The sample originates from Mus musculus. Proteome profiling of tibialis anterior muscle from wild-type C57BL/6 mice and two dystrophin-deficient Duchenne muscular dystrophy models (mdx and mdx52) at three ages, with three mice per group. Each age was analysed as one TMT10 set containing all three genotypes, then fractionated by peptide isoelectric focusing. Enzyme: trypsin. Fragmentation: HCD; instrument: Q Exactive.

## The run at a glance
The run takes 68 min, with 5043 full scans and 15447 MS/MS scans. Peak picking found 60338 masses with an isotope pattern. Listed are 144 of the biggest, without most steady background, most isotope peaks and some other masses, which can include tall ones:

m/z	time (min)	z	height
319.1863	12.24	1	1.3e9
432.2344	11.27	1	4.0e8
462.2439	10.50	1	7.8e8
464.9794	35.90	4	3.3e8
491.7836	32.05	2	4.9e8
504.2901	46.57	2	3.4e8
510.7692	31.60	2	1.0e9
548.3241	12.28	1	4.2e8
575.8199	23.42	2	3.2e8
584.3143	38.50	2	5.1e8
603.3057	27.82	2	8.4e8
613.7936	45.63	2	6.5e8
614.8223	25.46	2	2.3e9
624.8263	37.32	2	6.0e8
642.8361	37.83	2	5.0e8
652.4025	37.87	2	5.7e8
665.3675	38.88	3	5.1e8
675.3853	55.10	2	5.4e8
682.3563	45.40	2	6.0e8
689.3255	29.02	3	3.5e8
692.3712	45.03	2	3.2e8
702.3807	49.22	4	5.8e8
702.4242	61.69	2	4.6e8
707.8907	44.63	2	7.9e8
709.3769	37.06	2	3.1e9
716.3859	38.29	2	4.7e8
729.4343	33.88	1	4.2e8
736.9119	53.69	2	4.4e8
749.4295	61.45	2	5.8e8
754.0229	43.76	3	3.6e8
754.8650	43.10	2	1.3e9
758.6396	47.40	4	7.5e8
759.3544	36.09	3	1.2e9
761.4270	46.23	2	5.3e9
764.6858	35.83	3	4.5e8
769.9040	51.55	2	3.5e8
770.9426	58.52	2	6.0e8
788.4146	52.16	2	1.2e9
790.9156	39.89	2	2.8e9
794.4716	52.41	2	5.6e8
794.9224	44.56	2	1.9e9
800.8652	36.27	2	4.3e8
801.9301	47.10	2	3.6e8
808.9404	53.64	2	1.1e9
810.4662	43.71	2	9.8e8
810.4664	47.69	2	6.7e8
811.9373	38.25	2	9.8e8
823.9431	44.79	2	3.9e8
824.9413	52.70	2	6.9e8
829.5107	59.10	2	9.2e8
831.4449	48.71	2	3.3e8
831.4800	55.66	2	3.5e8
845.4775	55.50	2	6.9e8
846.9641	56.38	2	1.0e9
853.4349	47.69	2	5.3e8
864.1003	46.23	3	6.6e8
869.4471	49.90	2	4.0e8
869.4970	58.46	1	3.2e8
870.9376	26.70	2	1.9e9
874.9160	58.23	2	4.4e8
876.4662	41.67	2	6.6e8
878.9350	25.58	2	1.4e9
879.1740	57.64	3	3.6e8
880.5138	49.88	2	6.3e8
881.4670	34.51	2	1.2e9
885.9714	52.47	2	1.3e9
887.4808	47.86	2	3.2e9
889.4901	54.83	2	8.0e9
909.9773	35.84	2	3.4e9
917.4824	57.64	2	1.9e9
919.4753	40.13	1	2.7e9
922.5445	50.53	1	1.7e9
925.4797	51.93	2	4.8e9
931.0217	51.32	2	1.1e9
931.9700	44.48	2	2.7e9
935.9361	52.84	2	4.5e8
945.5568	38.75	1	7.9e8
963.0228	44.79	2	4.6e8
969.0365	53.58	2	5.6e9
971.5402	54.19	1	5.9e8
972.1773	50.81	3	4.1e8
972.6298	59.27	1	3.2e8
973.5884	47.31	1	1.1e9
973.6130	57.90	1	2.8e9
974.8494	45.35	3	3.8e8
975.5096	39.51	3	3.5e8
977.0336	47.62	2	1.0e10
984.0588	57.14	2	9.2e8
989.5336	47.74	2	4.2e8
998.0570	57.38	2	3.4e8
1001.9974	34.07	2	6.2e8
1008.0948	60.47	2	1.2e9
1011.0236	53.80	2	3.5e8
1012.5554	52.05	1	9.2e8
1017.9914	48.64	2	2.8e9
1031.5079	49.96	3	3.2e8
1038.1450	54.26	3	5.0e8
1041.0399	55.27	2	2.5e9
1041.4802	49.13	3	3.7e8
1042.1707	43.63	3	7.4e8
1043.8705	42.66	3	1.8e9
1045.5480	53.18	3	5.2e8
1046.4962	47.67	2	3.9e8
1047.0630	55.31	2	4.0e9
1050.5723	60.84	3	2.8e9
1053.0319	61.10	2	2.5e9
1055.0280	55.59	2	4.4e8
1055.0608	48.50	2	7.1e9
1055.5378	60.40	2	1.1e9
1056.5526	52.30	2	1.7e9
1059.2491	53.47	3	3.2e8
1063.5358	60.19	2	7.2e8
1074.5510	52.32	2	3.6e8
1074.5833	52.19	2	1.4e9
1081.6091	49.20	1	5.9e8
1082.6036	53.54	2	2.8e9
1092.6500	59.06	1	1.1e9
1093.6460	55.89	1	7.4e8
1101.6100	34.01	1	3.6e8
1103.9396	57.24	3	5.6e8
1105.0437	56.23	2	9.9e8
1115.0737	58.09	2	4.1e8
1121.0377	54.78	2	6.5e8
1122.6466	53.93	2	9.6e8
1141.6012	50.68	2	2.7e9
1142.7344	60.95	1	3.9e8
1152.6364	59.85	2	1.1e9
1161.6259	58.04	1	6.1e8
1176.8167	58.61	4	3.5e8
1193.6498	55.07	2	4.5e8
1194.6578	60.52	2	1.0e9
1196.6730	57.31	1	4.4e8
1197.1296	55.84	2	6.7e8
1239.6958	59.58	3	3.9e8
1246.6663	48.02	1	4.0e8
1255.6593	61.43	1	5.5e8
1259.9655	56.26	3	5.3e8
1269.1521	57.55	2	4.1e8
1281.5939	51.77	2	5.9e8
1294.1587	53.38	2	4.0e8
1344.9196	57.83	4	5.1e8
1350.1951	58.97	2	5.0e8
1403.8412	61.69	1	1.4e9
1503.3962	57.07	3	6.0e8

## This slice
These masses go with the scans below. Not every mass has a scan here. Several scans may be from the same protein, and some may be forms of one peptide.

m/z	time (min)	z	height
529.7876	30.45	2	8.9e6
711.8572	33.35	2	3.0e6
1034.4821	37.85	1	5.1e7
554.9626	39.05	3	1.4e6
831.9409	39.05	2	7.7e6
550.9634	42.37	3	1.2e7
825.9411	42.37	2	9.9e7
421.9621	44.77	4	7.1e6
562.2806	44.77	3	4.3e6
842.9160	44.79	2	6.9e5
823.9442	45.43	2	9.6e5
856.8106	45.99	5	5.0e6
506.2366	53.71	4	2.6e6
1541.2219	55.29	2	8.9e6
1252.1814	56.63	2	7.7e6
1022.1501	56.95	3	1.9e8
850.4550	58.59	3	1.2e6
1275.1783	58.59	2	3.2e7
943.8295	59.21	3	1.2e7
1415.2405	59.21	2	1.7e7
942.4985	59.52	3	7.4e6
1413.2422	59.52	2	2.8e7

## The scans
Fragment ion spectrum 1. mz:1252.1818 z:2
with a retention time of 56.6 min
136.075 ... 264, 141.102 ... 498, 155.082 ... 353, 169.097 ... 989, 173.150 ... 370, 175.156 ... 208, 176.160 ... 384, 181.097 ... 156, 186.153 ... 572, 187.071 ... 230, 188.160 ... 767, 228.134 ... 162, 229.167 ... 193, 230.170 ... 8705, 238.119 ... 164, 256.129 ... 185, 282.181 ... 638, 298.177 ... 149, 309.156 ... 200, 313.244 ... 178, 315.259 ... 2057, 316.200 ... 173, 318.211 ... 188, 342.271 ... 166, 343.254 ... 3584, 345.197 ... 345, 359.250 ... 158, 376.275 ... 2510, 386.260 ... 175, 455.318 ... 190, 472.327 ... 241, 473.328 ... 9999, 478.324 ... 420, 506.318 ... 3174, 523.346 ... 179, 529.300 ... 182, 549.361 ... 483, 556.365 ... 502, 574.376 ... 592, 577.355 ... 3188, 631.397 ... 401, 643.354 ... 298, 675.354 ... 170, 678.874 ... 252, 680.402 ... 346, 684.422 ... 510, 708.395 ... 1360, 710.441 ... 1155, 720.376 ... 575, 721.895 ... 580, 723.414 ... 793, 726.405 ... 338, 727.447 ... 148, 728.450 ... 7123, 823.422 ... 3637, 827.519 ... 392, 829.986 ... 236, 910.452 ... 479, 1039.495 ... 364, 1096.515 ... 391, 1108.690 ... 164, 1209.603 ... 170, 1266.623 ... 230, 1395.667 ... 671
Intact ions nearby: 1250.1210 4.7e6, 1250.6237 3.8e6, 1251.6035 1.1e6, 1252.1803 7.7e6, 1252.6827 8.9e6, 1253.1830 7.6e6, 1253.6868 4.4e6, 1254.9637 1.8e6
Call: (+229.16)-IYAMN(+0.98)SEGLGEPALVPGTPK(+229.16) - 99%
Peaks accounted for:
136.075 ... 264 [immonium Y], 141.102 ... 498 [PA-CO internal], 155.082 ... 353 [PG internal], 169.097 ... 989 [PA internal], 173.150 ... 370 [unknown], 175.156 ... 208 [unknown], 176.160 ... 384 [unknown], 181.097 ... 156 [unknown], 186.153 ... 572 [unknown], 187.071 ... 230 [EG internal], 188.160 ... 767 [unknown], 228.134 ... 162 [GLG internal], 229.167 ... 193 [unknown], 230.170 ... 8705 [cleaved tag], 238.119 ... 164 [PGT-H2O internal], 256.129 ... 185 [PGT internal], 282.181 ... 638 [PAL internal], 298.177 ... 149 [unknown], 309.156 ... 200 [unknown], 313.244 ... 178 [unknown], 315.259 ... 2057 [a1], 316.200 ... 173 [unknown], 318.211 ... 188 [unknown], 342.271 ... 166 [unknown], 343.254 ... 3584 [b1], 345.197 ... 345 [unknown], 359.250 ... 158 [y1-NH3], 376.275 ... 2510 [y1], 386.260 ... 175 [unknown], 455.318 ... 190 [y2-H2O], 472.327 ... 241 [unknown], 473.328 ... 9999 [y2], 478.324 ... 420 [a2], 506.318 ... 3174 [b2], 523.346 ... 179 [unknown], 529.300 ... 182 [unknown], 549.361 ... 483 [a3], 556.365 ... 502 [y3-H2O], 574.376 ... 592 [y3], 577.355 ... 3188 [b3], 631.397 ... 401 [y4], 643.354 ... 298 [unknown], 675.354 ... 170 [unknown], 678.874 ... 252 [unknown], 680.402 ... 346 [a4], 684.422 ... 510 [unknown], 708.395 ... 1360 [b4], 710.441 ... 1155 [y5-H2O], 720.376 ... 575 [unknown], 721.895 ... 580 [unknown], 723.414 ... 793 [unknown], 726.405 ... 338 [unknown], 727.447 ... 148 [unknown], 728.450 ... 7123 [y5], 823.422 ... 3637 [b5], 827.519 ... 392 [y6], 829.986 ... 236 [unknown], 910.452 ... 479 [b6], 1039.495 ... 364 [b7], 1096.515 ... 391 [b8], 1108.690 ... 164 [y9], 1209.603 ... 170 [b9], 1266.623 ... 230 [b10], 1395.667 ... 671 [b11]

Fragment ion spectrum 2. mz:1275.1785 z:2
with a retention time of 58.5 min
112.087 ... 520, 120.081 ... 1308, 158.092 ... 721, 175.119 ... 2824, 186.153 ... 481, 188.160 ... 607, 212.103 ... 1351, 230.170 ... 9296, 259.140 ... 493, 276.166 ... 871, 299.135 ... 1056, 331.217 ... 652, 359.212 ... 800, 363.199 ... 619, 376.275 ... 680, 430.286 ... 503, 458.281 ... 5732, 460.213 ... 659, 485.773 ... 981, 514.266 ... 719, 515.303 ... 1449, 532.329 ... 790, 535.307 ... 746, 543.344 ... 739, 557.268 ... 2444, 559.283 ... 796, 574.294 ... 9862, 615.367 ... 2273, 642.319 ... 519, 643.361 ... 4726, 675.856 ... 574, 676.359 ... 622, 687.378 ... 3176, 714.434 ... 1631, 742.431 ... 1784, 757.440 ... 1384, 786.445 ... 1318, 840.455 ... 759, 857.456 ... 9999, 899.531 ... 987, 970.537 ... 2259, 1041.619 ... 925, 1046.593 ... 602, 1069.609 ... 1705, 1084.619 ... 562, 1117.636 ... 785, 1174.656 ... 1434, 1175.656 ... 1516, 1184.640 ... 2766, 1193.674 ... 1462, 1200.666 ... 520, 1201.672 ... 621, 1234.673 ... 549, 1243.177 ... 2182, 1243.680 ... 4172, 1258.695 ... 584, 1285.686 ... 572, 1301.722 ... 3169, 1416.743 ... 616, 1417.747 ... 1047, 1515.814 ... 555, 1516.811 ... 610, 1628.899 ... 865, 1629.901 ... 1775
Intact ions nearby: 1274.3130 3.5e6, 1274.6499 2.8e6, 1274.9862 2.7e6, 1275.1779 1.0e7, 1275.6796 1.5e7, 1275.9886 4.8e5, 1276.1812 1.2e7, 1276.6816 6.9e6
Call: (+229.16)-K(+100.02)GQVDLVDTM(+15.99)AFLVIPNSTR - 90%
Peaks accounted for:
112.087 ... 520 [immonium R-NH3], 120.081 ... 1308 [immonium F], 158.092 ... 721 [y1-NH3], 175.119 ... 2824 [y1], 186.153 ... 481 [unknown], 188.160 ... 607 [unknown], 212.103 ... 1351 [PN internal], 230.170 ... 9296 [cleaved tag], 259.140 ... 493 [y2-NH3], 276.166 ... 871 [y2], 299.135 ... 1056 [PNS internal], 331.217 ... 652 [unknown], 359.212 ... 800 [unknown], 363.199 ... 619 [y3], 376.275 ... 680 [unknown], 430.286 ... 503 [a1], 458.281 ... 5732 [b1], 460.213 ... 659 [y4-NH3], 485.773 ... 981 [unknown], 514.266 ... 719 [unknown], 515.303 ... 1449 [b2], 532.329 ... 790 [unknown], 535.307 ... 746 [unknown], 543.344 ... 739 [unknown], 557.268 ... 2444 [y5-NH3], 559.283 ... 796 [unknown], 574.294 ... 9862 [y5], 615.367 ... 2273 [a3], 642.319 ... 519 [unknown], 643.361 ... 4726 [b3], 675.856 ... 574 [unknown], 676.359 ... 622 [unknown], 687.378 ... 3176 [y6], 714.434 ... 1631 [a4], 742.431 ... 1784 [b4], 757.440 ... 1384 [unknown], 786.445 ... 1318 [y7], 840.455 ... 759 [unknown], 857.456 ... 9999 [b5], 899.531 ... 987 [y8], 970.537 ... 2259 [b6], 1041.619 ... 925 [a7], 1046.593 ... 602 [y9], 1069.609 ... 1705 [b7], 1084.619 ... 562 [unknown], 1117.636 ... 785 [y10], 1174.656 ... 1434 [unknown], 1175.656 ... 1516 [unknown], 1184.640 ... 2766 [b8], 1193.674 ... 1462 [unknown], 1200.666 ... 520 [y11-CH4SO], 1201.672 ... 621 [y11-CH4SO iso1], 1234.673 ... 549 [unknown], 1243.177 ... 2182 [precursor-CH4SO++], 1243.680 ... 4172 [precursor-CH4SO++ iso1], 1258.695 ... 584 [unknown], 1285.686 ... 572 [b9], 1301.722 ... 3169 [y12-CH4SO], 1416.743 ... 616 [y13-CH4SO], 1417.747 ... 1047 [y13-CH4SO iso1], 1515.814 ... 555 [y14-CH4SO], 1516.811 ... 610 [y14-CH4SO iso1], 1628.899 ... 865 [y15-CH4SO], 1629.901 ... 1775 [unknown]

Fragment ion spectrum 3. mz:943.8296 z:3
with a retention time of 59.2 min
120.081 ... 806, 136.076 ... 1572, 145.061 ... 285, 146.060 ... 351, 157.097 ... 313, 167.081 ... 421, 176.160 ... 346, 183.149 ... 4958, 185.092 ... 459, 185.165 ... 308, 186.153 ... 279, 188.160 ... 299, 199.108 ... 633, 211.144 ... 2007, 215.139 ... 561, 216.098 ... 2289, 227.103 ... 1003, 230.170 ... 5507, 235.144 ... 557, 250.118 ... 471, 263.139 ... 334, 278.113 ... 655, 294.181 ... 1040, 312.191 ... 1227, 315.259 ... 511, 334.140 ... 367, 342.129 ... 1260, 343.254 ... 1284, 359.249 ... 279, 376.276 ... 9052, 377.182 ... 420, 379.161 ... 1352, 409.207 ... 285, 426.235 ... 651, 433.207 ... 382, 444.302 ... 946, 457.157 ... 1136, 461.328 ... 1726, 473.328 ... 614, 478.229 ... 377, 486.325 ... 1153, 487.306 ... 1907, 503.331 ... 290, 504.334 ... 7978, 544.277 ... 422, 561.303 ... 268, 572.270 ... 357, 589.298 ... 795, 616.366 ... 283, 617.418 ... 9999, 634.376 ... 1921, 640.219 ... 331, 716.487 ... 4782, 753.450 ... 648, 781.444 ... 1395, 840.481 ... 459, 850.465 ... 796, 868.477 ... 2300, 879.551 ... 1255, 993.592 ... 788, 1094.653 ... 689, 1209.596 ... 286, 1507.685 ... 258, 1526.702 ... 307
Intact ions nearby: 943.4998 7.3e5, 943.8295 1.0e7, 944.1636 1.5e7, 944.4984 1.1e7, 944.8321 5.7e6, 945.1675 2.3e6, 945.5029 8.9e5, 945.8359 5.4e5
Call: (+229.16)-LTW(+3.99)FSPEDDGGSPITNYVIQK(+229.16) - 90%
Peaks accounted for:
120.081 ... 806 [immonium F], 136.076 ... 1572 [immonium Y], 145.061 ... 285 [GS internal], 146.060 ... 351 [unknown], 157.097 ... 313 [SP-CO internal], 167.081 ... 421 [SP-H2O internal], 176.160 ... 346 [unknown], 183.149 ... 4958 [PI-CO internal], 185.092 ... 459 [SP internal], 185.165 ... 308 [unknown], 186.153 ... 279 [unknown], 188.160 ... 299 [unknown], 199.108 ... 633 [PE-CO internal], 211.144 ... 2007 [PI internal], 215.139 ... 561 [IT internal], 216.098 ... 2289 [TN internal], 227.103 ... 1003 [PE internal], 230.170 ... 5507 [cleaved tag], 235.144 ... 557 [YV-CO internal], 250.118 ... 471 [NY-CO internal], 263.139 ... 334 [YV internal], 278.113 ... 655 [NY internal], 294.181 ... 1040 [PIT-H2O internal], 312.191 ... 1227 [PIT internal], 315.259 ... 511 [a1], 334.140 ... 367 [unknown], 342.129 ... 1260 [PED internal], 343.254 ... 1284 [b1], 359.249 ... 279 [y1-NH3], 376.276 ... 9052 [y1], 377.182 ... 420 [NYV internal], 379.161 ... 1352 [TNY internal], 409.207 ... 285 [unknown], 426.235 ... 651 [PITN internal], 433.207 ... 382 [unknown], 444.302 ... 946 [b2], 457.157 ... 1136 [PEDD internal], 461.328 ... 1726 [unknown], 473.328 ... 614 [unknown], 478.229 ... 377 [TNYV internal], 486.325 ... 1153 [y2-H2O], 487.306 ... 1907 [y2-NH3], 503.331 ... 290 [unknown], 504.334 ... 7978 [y2], 544.277 ... 422 [unknown], 561.303 ... 268 [unknown], 572.270 ... 357 [unknown], 589.298 ... 795 [PITNY internal], 616.366 ... 283 [b3-H2O], 617.418 ... 9999 [y3], 634.376 ... 1921 [b3], 640.219 ... 331 [unknown], 716.487 ... 4782 [y4], 753.450 ... 648 [a4], 781.444 ... 1395 [b4], 840.481 ... 459 [a5], 850.465 ... 796 [b5-H2O], 868.477 ... 2300 [b5], 879.551 ... 1255 [y5], 993.592 ... 788 [y6], 1094.653 ... 689 [unknown], 1209.596 ... 286 [b8], 1507.685 ... 258 [b12-H2O], 1526.702 ... 307 [unknown]

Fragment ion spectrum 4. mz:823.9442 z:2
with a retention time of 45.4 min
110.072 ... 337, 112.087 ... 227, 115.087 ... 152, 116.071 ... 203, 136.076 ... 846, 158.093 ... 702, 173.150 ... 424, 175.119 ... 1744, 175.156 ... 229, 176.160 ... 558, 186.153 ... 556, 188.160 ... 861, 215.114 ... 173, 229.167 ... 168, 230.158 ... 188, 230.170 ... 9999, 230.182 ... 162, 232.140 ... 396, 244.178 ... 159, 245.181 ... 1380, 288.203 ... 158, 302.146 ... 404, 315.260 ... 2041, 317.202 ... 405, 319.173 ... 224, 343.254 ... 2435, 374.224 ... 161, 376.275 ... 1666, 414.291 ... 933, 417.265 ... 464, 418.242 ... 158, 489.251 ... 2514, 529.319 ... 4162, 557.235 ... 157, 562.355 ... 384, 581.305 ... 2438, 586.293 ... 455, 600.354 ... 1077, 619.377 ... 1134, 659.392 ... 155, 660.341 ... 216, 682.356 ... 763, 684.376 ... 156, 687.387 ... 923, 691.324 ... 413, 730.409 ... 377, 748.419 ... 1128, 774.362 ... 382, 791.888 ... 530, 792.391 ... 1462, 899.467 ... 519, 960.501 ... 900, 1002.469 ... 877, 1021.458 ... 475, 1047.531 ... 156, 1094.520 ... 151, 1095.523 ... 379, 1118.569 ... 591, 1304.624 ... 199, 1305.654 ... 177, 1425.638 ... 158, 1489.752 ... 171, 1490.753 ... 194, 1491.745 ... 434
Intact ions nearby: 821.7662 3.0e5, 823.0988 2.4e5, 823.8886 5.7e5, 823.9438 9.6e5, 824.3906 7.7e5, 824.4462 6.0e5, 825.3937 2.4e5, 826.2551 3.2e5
Call: (+229.16)-IADASPDEGWK(+229.16) - 99%
Peaks accounted for:
110.072 ... 337 [unknown], 112.087 ... 227 [unknown], 115.087 ... 152 [unknown], 116.071 ... 203 [unknown], 136.076 ... 846 [unknown], 158.093 ... 702 [unknown], 173.150 ... 424 [unknown], 175.119 ... 1744 [unknown], 175.156 ... 229 [unknown], 176.160 ... 558 [unknown], 186.153 ... 556 [unknown], 188.160 ... 861 [unknown], 215.114 ... 173 [unknown], 229.167 ... 168 [unknown], 230.158 ... 188 [unknown], 230.170 ... 9999 [cleaved tag], 230.182 ... 162 [unknown], 232.140 ... 396 [unknown], 244.178 ... 159 [unknown], 245.181 ... 1380 [unknown], 288.203 ... 158 [unknown], 302.146 ... 404 [unknown], 315.260 ... 2041 [a1], 317.202 ... 405 [unknown], 319.173 ... 224 [unknown], 343.254 ... 2435 [b1], 374.224 ... 161 [unknown], 376.275 ... 1666 [y1], 414.291 ... 933 [b2], 417.265 ... 464 [unknown], 418.242 ... 158 [unknown], 489.251 ... 2514 [unknown], 529.319 ... 4162 [b3], 557.235 ... 157 [unknown], 562.355 ... 384 [y2], 581.305 ... 2438 [unknown], 586.293 ... 455 [unknown], 600.354 ... 1077 [b4], 619.377 ... 1134 [y3], 659.392 ... 155 [a5], 660.341 ... 216 [unknown], 682.356 ... 763 [unknown], 684.376 ... 156 [unknown], 687.387 ... 923 [b5], 691.324 ... 413 [unknown], 730.409 ... 377 [y4-H2O], 748.419 ... 1128 [y4], 774.362 ... 382 [unknown], 791.888 ... 530 [unknown], 792.391 ... 1462 [unknown], 899.467 ... 519 [b7], 960.501 ... 900 [y6], 1002.469 ... 877 [unknown], 1021.458 ... 475 [unknown], 1047.531 ... 156 [y7], 1094.520 ... 151 [unknown], 1095.523 ... 379 [unknown], 1118.569 ... 591 [y8], 1304.624 ... 199 [y10], 1305.654 ... 177 [unknown], 1425.638 ... 158 [unknown], 1489.752 ... 171 [unknown], 1490.753 ... 194 [unknown], 1491.745 ... 434 [unknown]

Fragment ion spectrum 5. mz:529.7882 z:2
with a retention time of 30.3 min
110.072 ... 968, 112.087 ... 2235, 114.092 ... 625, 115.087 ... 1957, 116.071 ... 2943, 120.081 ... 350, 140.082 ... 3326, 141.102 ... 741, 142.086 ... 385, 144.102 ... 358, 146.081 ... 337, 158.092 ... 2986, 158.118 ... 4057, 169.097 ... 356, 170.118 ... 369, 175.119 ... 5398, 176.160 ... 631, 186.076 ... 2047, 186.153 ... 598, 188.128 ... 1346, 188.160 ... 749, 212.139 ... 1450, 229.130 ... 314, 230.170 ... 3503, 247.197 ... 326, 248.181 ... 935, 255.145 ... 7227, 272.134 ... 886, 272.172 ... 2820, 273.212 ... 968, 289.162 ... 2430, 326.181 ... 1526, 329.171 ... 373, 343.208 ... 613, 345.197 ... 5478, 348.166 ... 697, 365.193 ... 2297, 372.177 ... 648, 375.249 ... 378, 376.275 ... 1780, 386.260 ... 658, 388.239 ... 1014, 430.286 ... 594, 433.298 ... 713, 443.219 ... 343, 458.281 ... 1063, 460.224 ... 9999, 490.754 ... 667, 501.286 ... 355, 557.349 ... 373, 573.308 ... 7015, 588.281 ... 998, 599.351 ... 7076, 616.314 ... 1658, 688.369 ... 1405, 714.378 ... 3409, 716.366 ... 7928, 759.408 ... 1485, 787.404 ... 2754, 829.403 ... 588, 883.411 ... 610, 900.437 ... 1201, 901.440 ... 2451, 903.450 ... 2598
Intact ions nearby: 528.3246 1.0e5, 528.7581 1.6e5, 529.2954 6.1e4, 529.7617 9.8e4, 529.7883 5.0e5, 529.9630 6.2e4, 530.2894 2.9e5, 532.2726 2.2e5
Call: (+229.16)-DDLE(+14.02)APR - 90%
Peaks accounted for:
110.072 ... 968 [unknown], 112.087 ... 2235 [immonium R-NH3], 114.092 ... 625 [unknown], 115.087 ... 1957 [unknown], 116.071 ... 2943 [unknown], 120.081 ... 350 [unknown], 140.082 ... 3326 [unknown], 141.102 ... 741 [AP-CO internal], 142.086 ... 385 [unknown], 144.102 ... 358 [unknown], 146.081 ... 337 [unknown], 158.092 ... 2986 [y1-NH3], 158.118 ... 4057 [unknown], 169.097 ... 356 [AP internal], 170.118 ... 369 [unknown], 175.119 ... 5398 [y1], 176.160 ... 631 [unknown], 186.076 ... 2047 [unknown], 186.153 ... 598 [unknown], 188.128 ... 1346 [unknown], 188.160 ... 749 [unknown], 212.139 ... 1450 [unknown], 229.130 ... 314 [unknown], 230.170 ... 3503 [cleaved tag], 247.197 ... 326 [unknown], 248.181 ... 935 [unknown], 255.145 ... 7227 [y2-NH3], 272.134 ... 886 [unknown], 272.172 ... 2820 [y2], 273.212 ... 968 [unknown], 289.162 ... 2430 [unknown], 326.181 ... 1526 [y3-NH3], 329.171 ... 373 [unknown], 343.208 ... 613 [y3], 345.197 ... 5478 [b1], 348.166 ... 697 [unknown], 365.193 ... 2297 [unknown], 372.177 ... 648 [DLE(+14.02) internal], 375.249 ... 378 [unknown], 376.275 ... 1780 [unknown], 386.260 ... 658 [unknown], 388.239 ... 1014 [unknown], 430.286 ... 594 [unknown], 433.298 ... 713 [unknown], 443.219 ... 343 [unknown], 458.281 ... 1063 [unknown], 460.224 ... 9999 [b2], 490.754 ... 667 [unknown], 501.286 ... 355 [unknown], 557.349 ... 373 [unknown], 573.308 ... 7015 [b3], 588.281 ... 998 [unknown], 599.351 ... 7076 [y5], 616.314 ... 1658 [unknown], 688.369 ... 1405 [a4], 714.378 ... 3409 [y6], 716.366 ... 7928 [b4], 759.408 ... 1485 [a5], 787.404 ... 2754 [b5], 829.403 ... 588 [unknown], 883.411 ... 610 [unknown], 900.437 ... 1201 [unknown], 901.440 ... 2451 [unknown], 903.450 ... 2598 [unknown]

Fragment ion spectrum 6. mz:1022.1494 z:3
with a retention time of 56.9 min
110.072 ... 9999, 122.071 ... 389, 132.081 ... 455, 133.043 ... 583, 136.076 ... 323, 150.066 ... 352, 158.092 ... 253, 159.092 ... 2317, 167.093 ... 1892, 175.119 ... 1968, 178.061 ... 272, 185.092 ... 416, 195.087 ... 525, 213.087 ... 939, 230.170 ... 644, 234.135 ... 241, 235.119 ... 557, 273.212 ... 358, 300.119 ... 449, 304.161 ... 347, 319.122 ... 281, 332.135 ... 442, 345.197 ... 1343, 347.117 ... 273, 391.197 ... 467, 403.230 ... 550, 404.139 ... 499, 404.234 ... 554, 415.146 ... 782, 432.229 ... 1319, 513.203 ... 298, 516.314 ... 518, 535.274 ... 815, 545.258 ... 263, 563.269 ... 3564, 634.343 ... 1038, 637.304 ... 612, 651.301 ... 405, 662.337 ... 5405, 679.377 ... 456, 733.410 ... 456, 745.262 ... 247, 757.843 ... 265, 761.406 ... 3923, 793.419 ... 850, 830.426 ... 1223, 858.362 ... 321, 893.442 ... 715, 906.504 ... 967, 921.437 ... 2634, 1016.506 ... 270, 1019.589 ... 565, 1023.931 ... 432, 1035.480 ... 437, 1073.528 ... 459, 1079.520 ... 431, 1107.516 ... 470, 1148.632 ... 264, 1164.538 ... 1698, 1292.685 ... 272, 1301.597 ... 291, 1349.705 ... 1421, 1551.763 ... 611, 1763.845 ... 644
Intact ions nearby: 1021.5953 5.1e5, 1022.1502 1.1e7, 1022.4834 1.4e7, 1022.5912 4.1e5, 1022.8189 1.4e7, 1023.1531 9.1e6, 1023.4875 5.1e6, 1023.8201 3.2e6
Call: (+229.16)-DSMVVC(+57.02)WGHPDSDGGSEIINYIVER - 99%
Peaks accounted for:
110.072 ... 9999 [immonium H], 122.071 ... 389 [unknown], 132.081 ... 455 [unknown], 133.043 ... 583 [immonium C(cam)], 136.076 ... 323 [immonium Y], 150.066 ... 352 [unknown], 158.092 ... 253 [y1-NH3], 159.092 ... 2317 [immonium W], 167.093 ... 1892 [GH-CO internal], 175.119 ... 1968 [y1], 178.061 ... 272 [unknown], 185.092 ... 416 [PD-CO internal], 195.087 ... 525 [GH internal], 213.087 ... 939 [PD internal], 230.170 ... 644 [cleaved tag], 234.135 ... 241 [unknown], 235.119 ... 557 [HP internal], 273.212 ... 358 [unknown], 300.119 ... 449 [PDS internal], 304.161 ... 347 [y2], 319.122 ... 281 [C(+57.02)W-CO internal], 332.135 ... 442 [unknown], 345.197 ... 1343 [b1], 347.117 ... 273 [C(+57.02)W internal], 391.197 ... 467 [INY internal], 403.230 ... 550 [y3], 404.139 ... 499 [C(+57.02)WG internal], 404.234 ... 554 [a2], 415.146 ... 782 [PDSD internal], 432.229 ... 1319 [b2], 513.203 ... 298 [unknown], 516.314 ... 518 [y4], 535.274 ... 815 [a3], 545.258 ... 263 [b3-H2O], 563.269 ... 3564 [b3], 634.343 ... 1038 [a4], 637.304 ... 612 [unknown], 651.301 ... 405 [b9++], 662.337 ... 5405 [b4], 679.377 ... 456 [y5], 733.410 ... 456 [a5], 745.262 ... 247 [unknown], 757.843 ... 265 [unknown], 761.406 ... 3923 [b5], 793.419 ... 850 [y6], 830.426 ... 1223 [unknown], 858.362 ... 321 [unknown], 893.442 ... 715 [a6], 906.504 ... 967 [y7], 921.437 ... 2634 [b6], 1016.506 ... 270 [unknown], 1019.589 ... 565 [y8], 1023.931 ... 432 [unknown], 1035.480 ... 437 [unknown], 1073.528 ... 459 [unknown], 1079.520 ... 431 [a7], 1107.516 ... 470 [b7], 1148.632 ... 264 [y9], 1164.538 ... 1698 [b8], 1292.685 ... 272 [y11], 1301.597 ... 291 [b9], 1349.705 ... 1421 [y12], 1551.763 ... 611 [y14], 1763.845 ... 644 [y16]

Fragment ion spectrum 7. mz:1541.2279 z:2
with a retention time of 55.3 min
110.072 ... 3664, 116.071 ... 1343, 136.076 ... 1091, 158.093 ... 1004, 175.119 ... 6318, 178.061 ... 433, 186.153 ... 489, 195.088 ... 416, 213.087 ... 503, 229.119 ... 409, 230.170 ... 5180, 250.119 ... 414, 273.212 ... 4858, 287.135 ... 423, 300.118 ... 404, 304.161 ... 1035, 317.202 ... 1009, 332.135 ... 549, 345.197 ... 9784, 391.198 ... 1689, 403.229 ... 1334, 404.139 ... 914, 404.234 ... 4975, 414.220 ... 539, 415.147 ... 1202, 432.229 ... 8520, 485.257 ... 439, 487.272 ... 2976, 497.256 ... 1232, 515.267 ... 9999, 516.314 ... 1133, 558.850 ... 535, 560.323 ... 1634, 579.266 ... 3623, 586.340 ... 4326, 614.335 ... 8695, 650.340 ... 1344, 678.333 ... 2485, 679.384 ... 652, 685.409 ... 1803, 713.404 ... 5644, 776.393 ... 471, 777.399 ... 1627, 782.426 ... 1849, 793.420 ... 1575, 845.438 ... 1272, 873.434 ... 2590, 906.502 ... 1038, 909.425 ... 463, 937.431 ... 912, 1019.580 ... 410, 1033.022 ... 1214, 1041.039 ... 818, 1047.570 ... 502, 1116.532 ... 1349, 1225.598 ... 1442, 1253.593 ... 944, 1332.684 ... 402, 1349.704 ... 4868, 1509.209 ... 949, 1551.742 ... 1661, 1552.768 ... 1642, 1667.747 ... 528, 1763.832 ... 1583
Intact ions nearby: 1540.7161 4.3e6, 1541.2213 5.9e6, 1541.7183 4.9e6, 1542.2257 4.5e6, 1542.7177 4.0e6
Call: (+229.16)-DSM(+15.99)VVC(+57.02)WGHPDSDGGSEIINYIVER at M+1 - 99%
Peaks accounted for:
110.072 ... 3664 [immonium H], 116.071 ... 1343 [unknown], 136.076 ... 1091 [immonium Y], 158.093 ... 1004 [y1-NH3], 175.119 ... 6318 [y1], 178.061 ... 433 [unknown], 186.153 ... 489 [unknown], 195.088 ... 416 [GH internal], 213.087 ... 503 [PD internal], 229.119 ... 409 [VE internal], 230.170 ... 5180 [cleaved tag], 250.119 ... 414 [unknown], 273.212 ... 4858 [unknown], 287.135 ... 423 [y2-NH3], 300.118 ... 404 [PDS internal], 304.161 ... 1035 [y2], 317.202 ... 1009 [a1], 332.135 ... 549 [unknown], 345.197 ... 9784 [b1], 391.198 ... 1689 [INY internal], 403.229 ... 1334 [y3], 404.139 ... 914 [C(+57.02)WG internal], 404.234 ... 4975 [a2], 414.220 ... 539 [b2-H2O], 415.147 ... 1202 [PDSD internal], 432.229 ... 8520 [b2], 485.257 ... 439 [unknown], 487.272 ... 2976 [unknown], 497.256 ... 1232 [unknown], 515.267 ... 9999 [b3-CH4SO], 516.314 ... 1133 [y4], 558.850 ... 535 [unknown], 560.323 ... 1634 [unknown], 579.266 ... 3623 [b3], 586.340 ... 4326 [unknown], 614.335 ... 8695 [b4-CH4SO], 650.340 ... 1344 [a4], 678.333 ... 2485 [b4], 679.384 ... 652 [y5], 685.409 ... 1803 [unknown], 713.404 ... 5644 [b5-CH4SO], 776.393 ... 471 [y14++], 777.399 ... 1627 [b5], 782.426 ... 1849 [unknown], 793.420 ... 1575 [y6], 845.438 ... 1272 [unknown], 873.434 ... 2590 [b6-CH4SO], 906.502 ... 1038 [y7], 909.425 ... 463 [unknown], 937.431 ... 912 [b6], 1019.580 ... 410 [y8], 1033.022 ... 1214 [unknown], 1041.039 ... 818 [unknown], 1047.570 ... 502 [unknown], 1116.532 ... 1349 [b8-CH4SO], 1225.598 ... 1442 [unknown], 1253.593 ... 944 [b9-CH4SO], 1332.684 ... 402 [y12-NH3], 1349.704 ... 4868 [y12], 1509.209 ... 949 [unknown], 1551.742 ... 1661 [unknown], 1552.768 ... 1642 [unknown], 1667.747 ... 528 [unknown], 1763.832 ... 1583 [y16]

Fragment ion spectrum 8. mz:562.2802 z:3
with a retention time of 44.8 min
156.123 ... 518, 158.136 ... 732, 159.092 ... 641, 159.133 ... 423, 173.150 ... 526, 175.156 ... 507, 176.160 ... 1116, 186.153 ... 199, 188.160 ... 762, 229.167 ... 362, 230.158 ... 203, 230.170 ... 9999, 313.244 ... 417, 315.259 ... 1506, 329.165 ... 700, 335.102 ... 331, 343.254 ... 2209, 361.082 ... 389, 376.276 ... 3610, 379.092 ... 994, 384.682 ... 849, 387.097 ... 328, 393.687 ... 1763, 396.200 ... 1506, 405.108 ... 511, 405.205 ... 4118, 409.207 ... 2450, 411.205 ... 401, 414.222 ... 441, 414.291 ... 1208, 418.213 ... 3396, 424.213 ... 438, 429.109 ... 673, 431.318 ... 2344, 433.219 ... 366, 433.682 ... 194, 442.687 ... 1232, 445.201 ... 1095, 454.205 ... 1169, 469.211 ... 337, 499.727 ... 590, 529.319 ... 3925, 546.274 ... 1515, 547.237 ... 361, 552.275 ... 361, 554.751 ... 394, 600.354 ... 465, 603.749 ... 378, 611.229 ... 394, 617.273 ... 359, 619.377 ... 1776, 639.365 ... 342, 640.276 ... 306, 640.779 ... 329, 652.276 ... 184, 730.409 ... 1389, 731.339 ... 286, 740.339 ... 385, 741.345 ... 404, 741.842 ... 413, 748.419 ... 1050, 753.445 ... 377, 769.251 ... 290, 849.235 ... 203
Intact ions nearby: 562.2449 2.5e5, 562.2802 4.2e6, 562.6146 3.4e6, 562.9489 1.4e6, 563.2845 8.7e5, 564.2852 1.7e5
Relative to scan 4, this peptide measures about 37.94 Da heavier. Shared peaks include scan 4's b1, b2, b3, b4, y1 and y3.
Call: (+229.16)-IADASPDEGWK(+229.16) with a calcium ion in place of two protons (+37.947 Da) (unlocalised) - 90%
Peaks accounted for:
156.123 ... 518 [unknown], 158.136 ... 732 [unknown], 159.092 ... 641 [immonium W], 159.133 ... 423 [unknown], 173.150 ... 526 [unknown], 175.156 ... 507 [unknown], 176.160 ... 1116 [unknown], 186.153 ... 199 [unknown], 188.160 ... 762 [unknown], 229.167 ... 362 [unknown], 230.158 ... 203 [unknown], 230.170 ... 9999 [cleaved tag], 313.244 ... 417 [unknown], 315.259 ... 1506 [a1], 329.165 ... 700 [unknown], 335.102 ... 331 [unknown], 343.254 ... 2209 [b1], 361.082 ... 389 [unknown], 376.276 ... 3610 [y1], 379.092 ... 994 [unknown], 384.682 ... 849 [y4-H2O++], 387.097 ... 328 [unknown], 393.687 ... 1763 [y4++], 396.200 ... 1506 [unknown], 405.108 ... 511 [unknown], 405.205 ... 4118 [unknown], 409.207 ... 2450 [unknown], 411.205 ... 401 [unknown], 414.222 ... 441 [unknown], 414.291 ... 1208 [b2], 418.213 ... 3396 [unknown], 424.213 ... 438 [unknown], 429.109 ... 673 [unknown], 431.318 ... 2344 [unknown], 433.219 ... 366 [unknown], 433.682 ... 194 [unknown], 442.687 ... 1232 [y5-NH3++], 445.201 ... 1095 [unknown], 454.205 ... 1169 [unknown], 469.211 ... 337 [unknown], 499.727 ... 590 [y6++], 529.319 ... 3925 [b3], 546.274 ... 1515 [unknown], 547.237 ... 361 [unknown], 552.275 ... 361 [unknown], 554.751 ... 394 [unknown], 600.354 ... 465 [b4], 603.749 ... 378 [unknown], 611.229 ... 394 [unknown], 617.273 ... 359 [unknown], 619.377 ... 1776 [y3], 639.365 ... 342 [unknown], 640.276 ... 306 [unknown], 640.779 ... 329 [unknown], 652.276 ... 184 [unknown], 730.409 ... 1389 [unknown], 731.339 ... 286 [unknown], 740.339 ... 385 [unknown], 741.345 ... 404 [unknown], 741.842 ... 413 [unknown], 748.419 ... 1050 [unknown], 753.445 ... 377 [unknown], 769.251 ... 290 [unknown], 849.235 ... 203 [unknown]

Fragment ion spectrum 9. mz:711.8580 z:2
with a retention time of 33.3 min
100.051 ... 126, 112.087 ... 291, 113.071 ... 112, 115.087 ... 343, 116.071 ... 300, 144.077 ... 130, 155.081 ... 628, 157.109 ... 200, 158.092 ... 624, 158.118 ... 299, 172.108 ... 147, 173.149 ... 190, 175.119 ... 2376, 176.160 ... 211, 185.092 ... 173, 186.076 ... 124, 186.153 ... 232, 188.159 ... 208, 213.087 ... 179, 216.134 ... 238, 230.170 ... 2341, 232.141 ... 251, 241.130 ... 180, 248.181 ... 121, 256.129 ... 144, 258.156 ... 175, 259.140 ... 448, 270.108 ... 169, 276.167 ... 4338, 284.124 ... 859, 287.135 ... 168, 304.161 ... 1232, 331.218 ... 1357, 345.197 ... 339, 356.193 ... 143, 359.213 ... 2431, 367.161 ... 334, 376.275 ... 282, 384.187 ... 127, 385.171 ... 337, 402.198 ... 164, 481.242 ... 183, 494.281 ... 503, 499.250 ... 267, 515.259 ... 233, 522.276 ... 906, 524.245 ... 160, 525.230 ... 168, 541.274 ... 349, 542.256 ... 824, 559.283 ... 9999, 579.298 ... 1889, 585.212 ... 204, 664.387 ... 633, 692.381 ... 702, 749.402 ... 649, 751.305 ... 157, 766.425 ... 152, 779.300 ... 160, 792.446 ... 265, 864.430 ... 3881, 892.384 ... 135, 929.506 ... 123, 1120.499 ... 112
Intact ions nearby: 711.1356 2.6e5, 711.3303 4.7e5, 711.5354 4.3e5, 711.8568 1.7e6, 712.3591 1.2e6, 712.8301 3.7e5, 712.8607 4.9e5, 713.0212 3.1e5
Call: (+229.16)-EYGIGDPGETR - 99%
Peaks accounted for:
100.051 ... 126 [unknown], 112.087 ... 291 [immonium R-NH3], 113.071 ... 112 [unknown], 115.087 ... 343 [unknown], 116.071 ... 300 [unknown], 144.077 ... 130 [unknown], 155.081 ... 628 [PG internal], 157.109 ... 200 [y1-H2O], 158.092 ... 624 [y1-NH3], 158.118 ... 299 [unknown], 172.108 ... 147 [unknown], 173.149 ... 190 [unknown], 175.119 ... 2376 [y1], 176.160 ... 211 [unknown], 185.092 ... 173 [DP-CO internal], 186.076 ... 124 [unknown], 186.153 ... 232 [unknown], 188.159 ... 208 [unknown], 213.087 ... 179 [DP internal], 216.134 ... 238 [unknown], 230.170 ... 2341 [cleaved tag], 232.141 ... 251 [unknown], 241.130 ... 180 [unknown], 248.181 ... 121 [unknown], 256.129 ... 144 [unknown], 258.156 ... 175 [y2-H2O], 259.140 ... 448 [y2-NH3], 270.108 ... 169 [GDP internal], 276.167 ... 4338 [y2], 284.124 ... 859 [PGE internal], 287.135 ... 168 [unknown], 304.161 ... 1232 [unknown], 331.218 ... 1357 [a1], 345.197 ... 339 [unknown], 356.193 ... 143 [unknown], 359.213 ... 2431 [b1], 367.161 ... 334 [unknown], 376.275 ... 282 [unknown], 384.187 ... 127 [unknown], 385.171 ... 337 [PGET internal], 402.198 ... 164 [unknown], 481.242 ... 183 [unknown], 494.281 ... 503 [a2], 499.250 ... 267 [unknown], 515.259 ... 233 [unknown], 522.276 ... 906 [b2], 524.245 ... 160 [y10-NH3++], 525.230 ... 168 [unknown], 541.274 ... 349 [y5-H2O], 542.256 ... 824 [y5-NH3], 559.283 ... 9999 [y5], 579.298 ... 1889 [b3], 585.212 ... 204 [unknown], 664.387 ... 633 [a4], 692.381 ... 702 [b4], 749.402 ... 649 [b5], 751.305 ... 157 [unknown], 766.425 ... 152 [unknown], 779.300 ... 160 [unknown], 792.446 ... 265 [unknown], 864.430 ... 3881 [b6], 892.384 ... 135 [unknown], 929.506 ... 123 [unknown], 1120.499 ... 112 [unknown]

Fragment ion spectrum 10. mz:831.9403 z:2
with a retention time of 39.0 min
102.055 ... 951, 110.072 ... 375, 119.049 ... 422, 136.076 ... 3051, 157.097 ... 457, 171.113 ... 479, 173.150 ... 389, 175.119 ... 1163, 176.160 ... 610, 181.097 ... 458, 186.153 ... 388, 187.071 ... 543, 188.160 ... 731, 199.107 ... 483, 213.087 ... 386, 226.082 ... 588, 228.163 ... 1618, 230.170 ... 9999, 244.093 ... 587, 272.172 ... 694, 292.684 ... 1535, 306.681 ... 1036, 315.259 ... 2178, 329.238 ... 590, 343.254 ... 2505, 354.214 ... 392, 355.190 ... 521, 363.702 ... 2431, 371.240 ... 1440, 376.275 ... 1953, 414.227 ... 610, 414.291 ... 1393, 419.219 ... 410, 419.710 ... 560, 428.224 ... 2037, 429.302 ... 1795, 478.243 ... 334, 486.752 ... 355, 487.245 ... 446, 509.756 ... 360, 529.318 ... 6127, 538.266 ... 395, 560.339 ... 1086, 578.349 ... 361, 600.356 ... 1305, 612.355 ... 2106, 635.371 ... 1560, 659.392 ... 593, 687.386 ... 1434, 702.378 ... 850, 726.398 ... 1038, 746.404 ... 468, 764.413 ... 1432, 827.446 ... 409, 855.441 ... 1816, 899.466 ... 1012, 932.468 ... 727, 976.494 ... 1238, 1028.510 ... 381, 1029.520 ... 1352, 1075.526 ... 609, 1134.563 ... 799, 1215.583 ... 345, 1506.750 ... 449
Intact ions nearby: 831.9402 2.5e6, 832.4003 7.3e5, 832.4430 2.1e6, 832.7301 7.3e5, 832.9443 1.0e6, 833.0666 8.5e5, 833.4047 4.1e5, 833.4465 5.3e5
Against scan 4, this peptide measures about 15.99 Da heavier. Recurring here: that scan's b1, b2, b3, b4, b5, b7 and y1. Moved by the same mass: that scan's y2 to 578.349, y3 to 635.371, y4 to 764.413, y6 to 976.494, y8 to 1134.563.
Call: (+229.16)-IADASPDEGW(+15.99)K(+229.16) - 90%
Peaks accounted for:
102.055 ... 951 [immonium E], 110.072 ... 375 [unknown], 119.049 ... 422 [unknown], 136.076 ... 3051 [unknown], 157.097 ... 457 [unknown], 171.113 ... 479 [unknown], 173.150 ... 389 [unknown], 175.119 ... 1163 [unknown], 176.160 ... 610 [unknown], 181.097 ... 458 [unknown], 186.153 ... 388 [unknown], 187.071 ... 543 [unknown], 188.160 ... 731 [unknown], 199.107 ... 483 [unknown], 213.087 ... 386 [unknown], 226.082 ... 588 [unknown], 228.163 ... 1618 [unknown], 230.170 ... 9999 [cleaved tag], 244.093 ... 587 [unknown], 272.172 ... 694 [unknown], 292.684 ... 1535 [unknown], 306.681 ... 1036 [unknown], 315.259 ... 2178 [a1], 329.238 ... 590 [unknown], 343.254 ... 2505 [b1], 354.214 ... 392 [unknown], 355.190 ... 521 [unknown], 363.702 ... 2431 [unknown], 371.240 ... 1440 [unknown], 376.275 ... 1953 [y1], 414.227 ... 610 [unknown], 414.291 ... 1393 [b2], 419.219 ... 410 [unknown], 419.710 ... 560 [unknown], 428.224 ... 2037 [unknown], 429.302 ... 1795 [unknown], 478.243 ... 334 [unknown], 486.752 ... 355 [unknown], 487.245 ... 446 [unknown], 509.756 ... 360 [unknown], 529.318 ... 6127 [b3], 538.266 ... 395 [unknown], 560.339 ... 1086 [y2-H2O], 578.349 ... 361 [y2], 600.356 ... 1305 [b4], 612.355 ... 2106 [unknown], 635.371 ... 1560 [y3], 659.392 ... 593 [a5], 687.386 ... 1434 [b5], 702.378 ... 850 [unknown], 726.398 ... 1038 [unknown], 746.404 ... 468 [y4-H2O], 764.413 ... 1432 [y4], 827.446 ... 409 [unknown], 855.441 ... 1816 [unknown], 899.466 ... 1012 [b7], 932.468 ... 727 [unknown], 976.494 ... 1238 [y6], 1028.510 ... 381 [b8], 1029.520 ... 1352 [unknown], 1075.526 ... 609 [unknown], 1134.563 ... 799 [y8], 1215.583 ... 345 [unknown], 1506.750 ... 449 [unknown]

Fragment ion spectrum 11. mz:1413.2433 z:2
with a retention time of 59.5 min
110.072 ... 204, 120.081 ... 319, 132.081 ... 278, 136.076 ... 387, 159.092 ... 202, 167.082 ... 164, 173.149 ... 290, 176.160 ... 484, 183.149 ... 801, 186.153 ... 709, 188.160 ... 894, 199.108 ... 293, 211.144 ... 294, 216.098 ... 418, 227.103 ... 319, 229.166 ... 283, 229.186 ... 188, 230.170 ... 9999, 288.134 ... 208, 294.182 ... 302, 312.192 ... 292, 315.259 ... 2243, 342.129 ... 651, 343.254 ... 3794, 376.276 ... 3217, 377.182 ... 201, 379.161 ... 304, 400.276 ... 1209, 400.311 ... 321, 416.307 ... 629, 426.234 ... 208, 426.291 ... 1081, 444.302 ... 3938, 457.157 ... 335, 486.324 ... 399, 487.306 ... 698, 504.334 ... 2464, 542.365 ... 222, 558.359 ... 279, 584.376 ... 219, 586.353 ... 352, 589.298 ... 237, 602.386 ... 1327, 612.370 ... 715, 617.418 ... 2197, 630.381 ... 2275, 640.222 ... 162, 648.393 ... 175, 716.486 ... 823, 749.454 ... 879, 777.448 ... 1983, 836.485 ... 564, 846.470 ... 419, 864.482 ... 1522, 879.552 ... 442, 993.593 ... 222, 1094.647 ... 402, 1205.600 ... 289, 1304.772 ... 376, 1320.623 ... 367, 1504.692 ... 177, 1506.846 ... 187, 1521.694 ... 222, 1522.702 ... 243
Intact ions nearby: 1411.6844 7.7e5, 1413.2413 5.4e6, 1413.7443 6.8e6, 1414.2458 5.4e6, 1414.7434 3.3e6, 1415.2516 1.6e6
Against scan 3, the neutral mass is about 3.99 Da lighter. Recurring here: scan 3's b1, b2, y1, y2, y3, y4, y5 and y6. Moved by the same mass: that scan's b3 to 630.381, b4 to 777.448, b5 to 864.482, b8 to 1205.600.
Call: (+229.16)-LTWFSPEDDGGSPITNYVIQK(+229.16) - 99%
Peaks accounted for:
110.072 ... 204 [unknown], 120.081 ... 319 [immonium F], 132.081 ... 278 [unknown], 136.076 ... 387 [immonium Y], 159.092 ... 202 [immonium W], 167.082 ... 164 [unknown], 173.149 ... 290 [unknown], 176.160 ... 484 [unknown], 183.149 ... 801 [PI-CO internal], 186.153 ... 709 [unknown], 188.160 ... 894 [unknown], 199.108 ... 293 [PE-CO internal], 211.144 ... 294 [PI internal], 216.098 ... 418 [TN internal], 227.103 ... 319 [PE internal], 229.166 ... 283 [unknown], 229.186 ... 188 [unknown], 230.170 ... 9999 [cleaved tag], 288.134 ... 208 [TW internal], 294.182 ... 302 [PIT-H2O internal], 312.192 ... 292 [PIT internal], 315.259 ... 2243 [a1], 342.129 ... 651 [PED internal], 343.254 ... 3794 [b1], 376.276 ... 3217 [y1], 377.182 ... 201 [NYV internal], 379.161 ... 304 [TNY internal], 400.276 ... 1209 [unknown], 400.311 ... 321 [unknown], 416.307 ... 629 [a2], 426.234 ... 208 [PITN internal], 426.291 ... 1081 [b2-H2O], 444.302 ... 3938 [b2], 457.157 ... 335 [PEDD internal], 486.324 ... 399 [y2-H2O], 487.306 ... 698 [y2-NH3], 504.334 ... 2464 [y2], 542.365 ... 222 [unknown], 558.359 ... 279 [unknown], 584.376 ... 219 [unknown], 586.353 ... 352 [unknown], 589.298 ... 237 [PITNY internal], 602.386 ... 1327 [a3], 612.370 ... 715 [b3-H2O], 617.418 ... 2197 [y3], 630.381 ... 2275 [b3], 640.222 ... 162 [unknown], 648.393 ... 175 [unknown], 716.486 ... 823 [y4], 749.454 ... 879 [a4], 777.448 ... 1983 [b4], 836.485 ... 564 [a5], 846.470 ... 419 [b5-H2O], 864.482 ... 1522 [b5], 879.552 ... 442 [y5], 993.593 ... 222 [y6], 1094.647 ... 402 [y7], 1205.600 ... 289 [b8], 1304.772 ... 376 [y9], 1320.623 ... 367 [b9], 1504.692 ... 177 [unknown], 1506.846 ... 187 [unknown], 1521.694 ... 222 [b12], 1522.702 ... 243 [b12 iso1]

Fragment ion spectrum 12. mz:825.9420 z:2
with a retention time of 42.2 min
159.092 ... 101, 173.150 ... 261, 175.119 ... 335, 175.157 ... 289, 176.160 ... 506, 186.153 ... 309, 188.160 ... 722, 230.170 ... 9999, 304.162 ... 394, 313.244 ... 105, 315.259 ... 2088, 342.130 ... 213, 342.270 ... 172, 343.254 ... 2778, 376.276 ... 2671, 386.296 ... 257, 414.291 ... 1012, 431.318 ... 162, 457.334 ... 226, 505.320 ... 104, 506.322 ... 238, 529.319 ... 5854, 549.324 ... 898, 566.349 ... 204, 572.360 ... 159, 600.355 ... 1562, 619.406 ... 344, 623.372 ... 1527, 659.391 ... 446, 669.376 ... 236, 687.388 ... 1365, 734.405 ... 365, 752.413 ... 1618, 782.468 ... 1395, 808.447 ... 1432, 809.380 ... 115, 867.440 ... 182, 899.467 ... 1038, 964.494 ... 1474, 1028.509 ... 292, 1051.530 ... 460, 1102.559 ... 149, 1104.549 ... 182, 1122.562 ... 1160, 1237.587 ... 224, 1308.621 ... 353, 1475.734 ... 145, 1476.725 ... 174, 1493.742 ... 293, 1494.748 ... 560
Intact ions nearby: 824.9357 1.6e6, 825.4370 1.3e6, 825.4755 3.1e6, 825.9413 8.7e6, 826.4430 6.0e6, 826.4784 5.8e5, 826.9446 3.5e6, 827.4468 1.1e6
Against scan 4, this peptide measures about 4.00 Da heavier. Shared peaks include scan 4's b1, b2, b3, b4, b5, b7 and y1. Moved by the same mass: scan 4's y2 to 566.349, y3 to 623.372, y4 to 752.413, y6 to 964.494, y7 to 1051.530.
Call: (+229.16)-IADASPDEGW(+3.99)K(+229.16) - 90%
Peaks accounted for:
159.092 ... 101 [immonium W], 173.150 ... 261 [unknown], 175.119 ... 335 [unknown], 175.157 ... 289 [unknown], 176.160 ... 506 [unknown], 186.153 ... 309 [unknown], 188.160 ... 722 [unknown], 230.170 ... 9999 [cleaved tag], 304.162 ... 394 [unknown], 313.244 ... 105 [unknown], 315.259 ... 2088 [a1], 342.130 ... 213 [PDE internal], 342.270 ... 172 [unknown], 343.254 ... 2778 [b1], 376.276 ... 2671 [y1], 386.296 ... 257 [a2], 414.291 ... 1012 [b2], 431.318 ... 162 [unknown], 457.334 ... 226 [unknown], 505.320 ... 104 [unknown], 506.322 ... 238 [unknown], 529.319 ... 5854 [b3], 549.324 ... 898 [y2-NH3], 566.349 ... 204 [y2], 572.360 ... 159 [a4], 600.355 ... 1562 [b4], 619.406 ... 344 [unknown], 623.372 ... 1527 [y3], 659.391 ... 446 [a5], 669.376 ... 236 [b5-H2O], 687.388 ... 1365 [b5], 734.405 ... 365 [y4-H2O], 752.413 ... 1618 [y4], 782.468 ... 1395 [unknown], 808.447 ... 1432 [unknown], 809.380 ... 115 [unknown], 867.440 ... 182 [y5], 899.467 ... 1038 [b7], 964.494 ... 1474 [y6], 1028.509 ... 292 [b8], 1051.530 ... 460 [y7], 1102.559 ... 149 [unknown], 1104.549 ... 182 [y8-H2O], 1122.562 ... 1160 [y8], 1237.587 ... 224 [y9], 1308.621 ... 353 [y10], 1475.734 ... 145 [unknown], 1476.725 ... 174 [unknown], 1493.742 ... 293 [unknown], 1494.748 ... 560 [unknown]

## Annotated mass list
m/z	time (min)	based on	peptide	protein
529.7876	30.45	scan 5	(+229.16)-DDLE(+14.02)APR	Ttn
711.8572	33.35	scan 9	(+229.16)-EYGIGDPGETR	Ttn
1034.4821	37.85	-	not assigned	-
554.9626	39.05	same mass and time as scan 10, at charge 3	(+229.16)-IADASPDEGW(+15.99)K(+229.16)	Ttn
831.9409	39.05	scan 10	(+229.16)-IADASPDEGW(+15.99)K(+229.16)	Ttn
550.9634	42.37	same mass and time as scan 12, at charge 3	(+229.16)-IADASPDEGW(+3.99)K(+229.16)	Ttn
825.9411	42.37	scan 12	(+229.16)-IADASPDEGW(+3.99)K(+229.16)	Ttn
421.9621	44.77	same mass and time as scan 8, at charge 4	(+229.16)-IADASPDEGWK(+229.16) plus a calcium ion in place of two protons (+37.947 Da), site not determined	Ttn
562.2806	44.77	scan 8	(+229.16)-IADASPDEGWK(+229.16) + a calcium ion in place of two protons (+37.947 Da) (site open)	Ttn
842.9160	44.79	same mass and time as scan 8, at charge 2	(+229.16)-IADASPDEGWK(+229.16) with a calcium ion in place of two protons (+37.947 Da); the site is not settled	Ttn
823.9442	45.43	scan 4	(+229.16)-IADASPDEGWK(+229.16)	Ttn
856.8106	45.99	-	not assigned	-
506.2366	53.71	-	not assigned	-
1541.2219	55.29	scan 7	(+229.16)-DSM(+15.99)VVC(+57.02)WGHPDSDGGSEIINYIVER at M+1	Ttn
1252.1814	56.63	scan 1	(+229.16)-IYAMN(+0.98)SEGLGEPALVPGTPK(+229.16)	Ttn
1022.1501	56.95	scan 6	(+229.16)-DSMVVC(+57.02)WGHPDSDGGSEIINYIVER	Ttn
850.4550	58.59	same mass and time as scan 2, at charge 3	(+229.16)-K(+100.02)GQVDLVDTM(+15.99)AFLVIPNSTR	Ttn
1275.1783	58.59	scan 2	(+229.16)-K(+100.02)GQVDLVDTM(+15.99)AFLVIPNSTR	Ttn
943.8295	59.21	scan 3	(+229.16)-LTW(+3.99)FSPEDDGGSPITNYVIQK(+229.16)	Ttn
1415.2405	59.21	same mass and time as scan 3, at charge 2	(+229.16)-LTW(+3.99)FSPEDDGGSPITNYVIQK(+229.16)	Ttn
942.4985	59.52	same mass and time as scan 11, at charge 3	(+229.16)-LTWFSPEDDGGSPITNYVIQK(+229.16)	Ttn
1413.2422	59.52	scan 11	(+229.16)-LTWFSPEDDGGSPITNYVIQK(+229.16)	Ttn

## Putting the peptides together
- Scans 1, 2, 3, 4, 5, 6, 7, 8, 9, 10, 11 and 12: 7 peptides of Titin (Ttn, A2ASS6). These scans cover residues 18424-18444, 20328-20338, 20440-20459, 21654-21664, 23243-23249, 23458-23482 and 23620-23639 of its 35213 residues.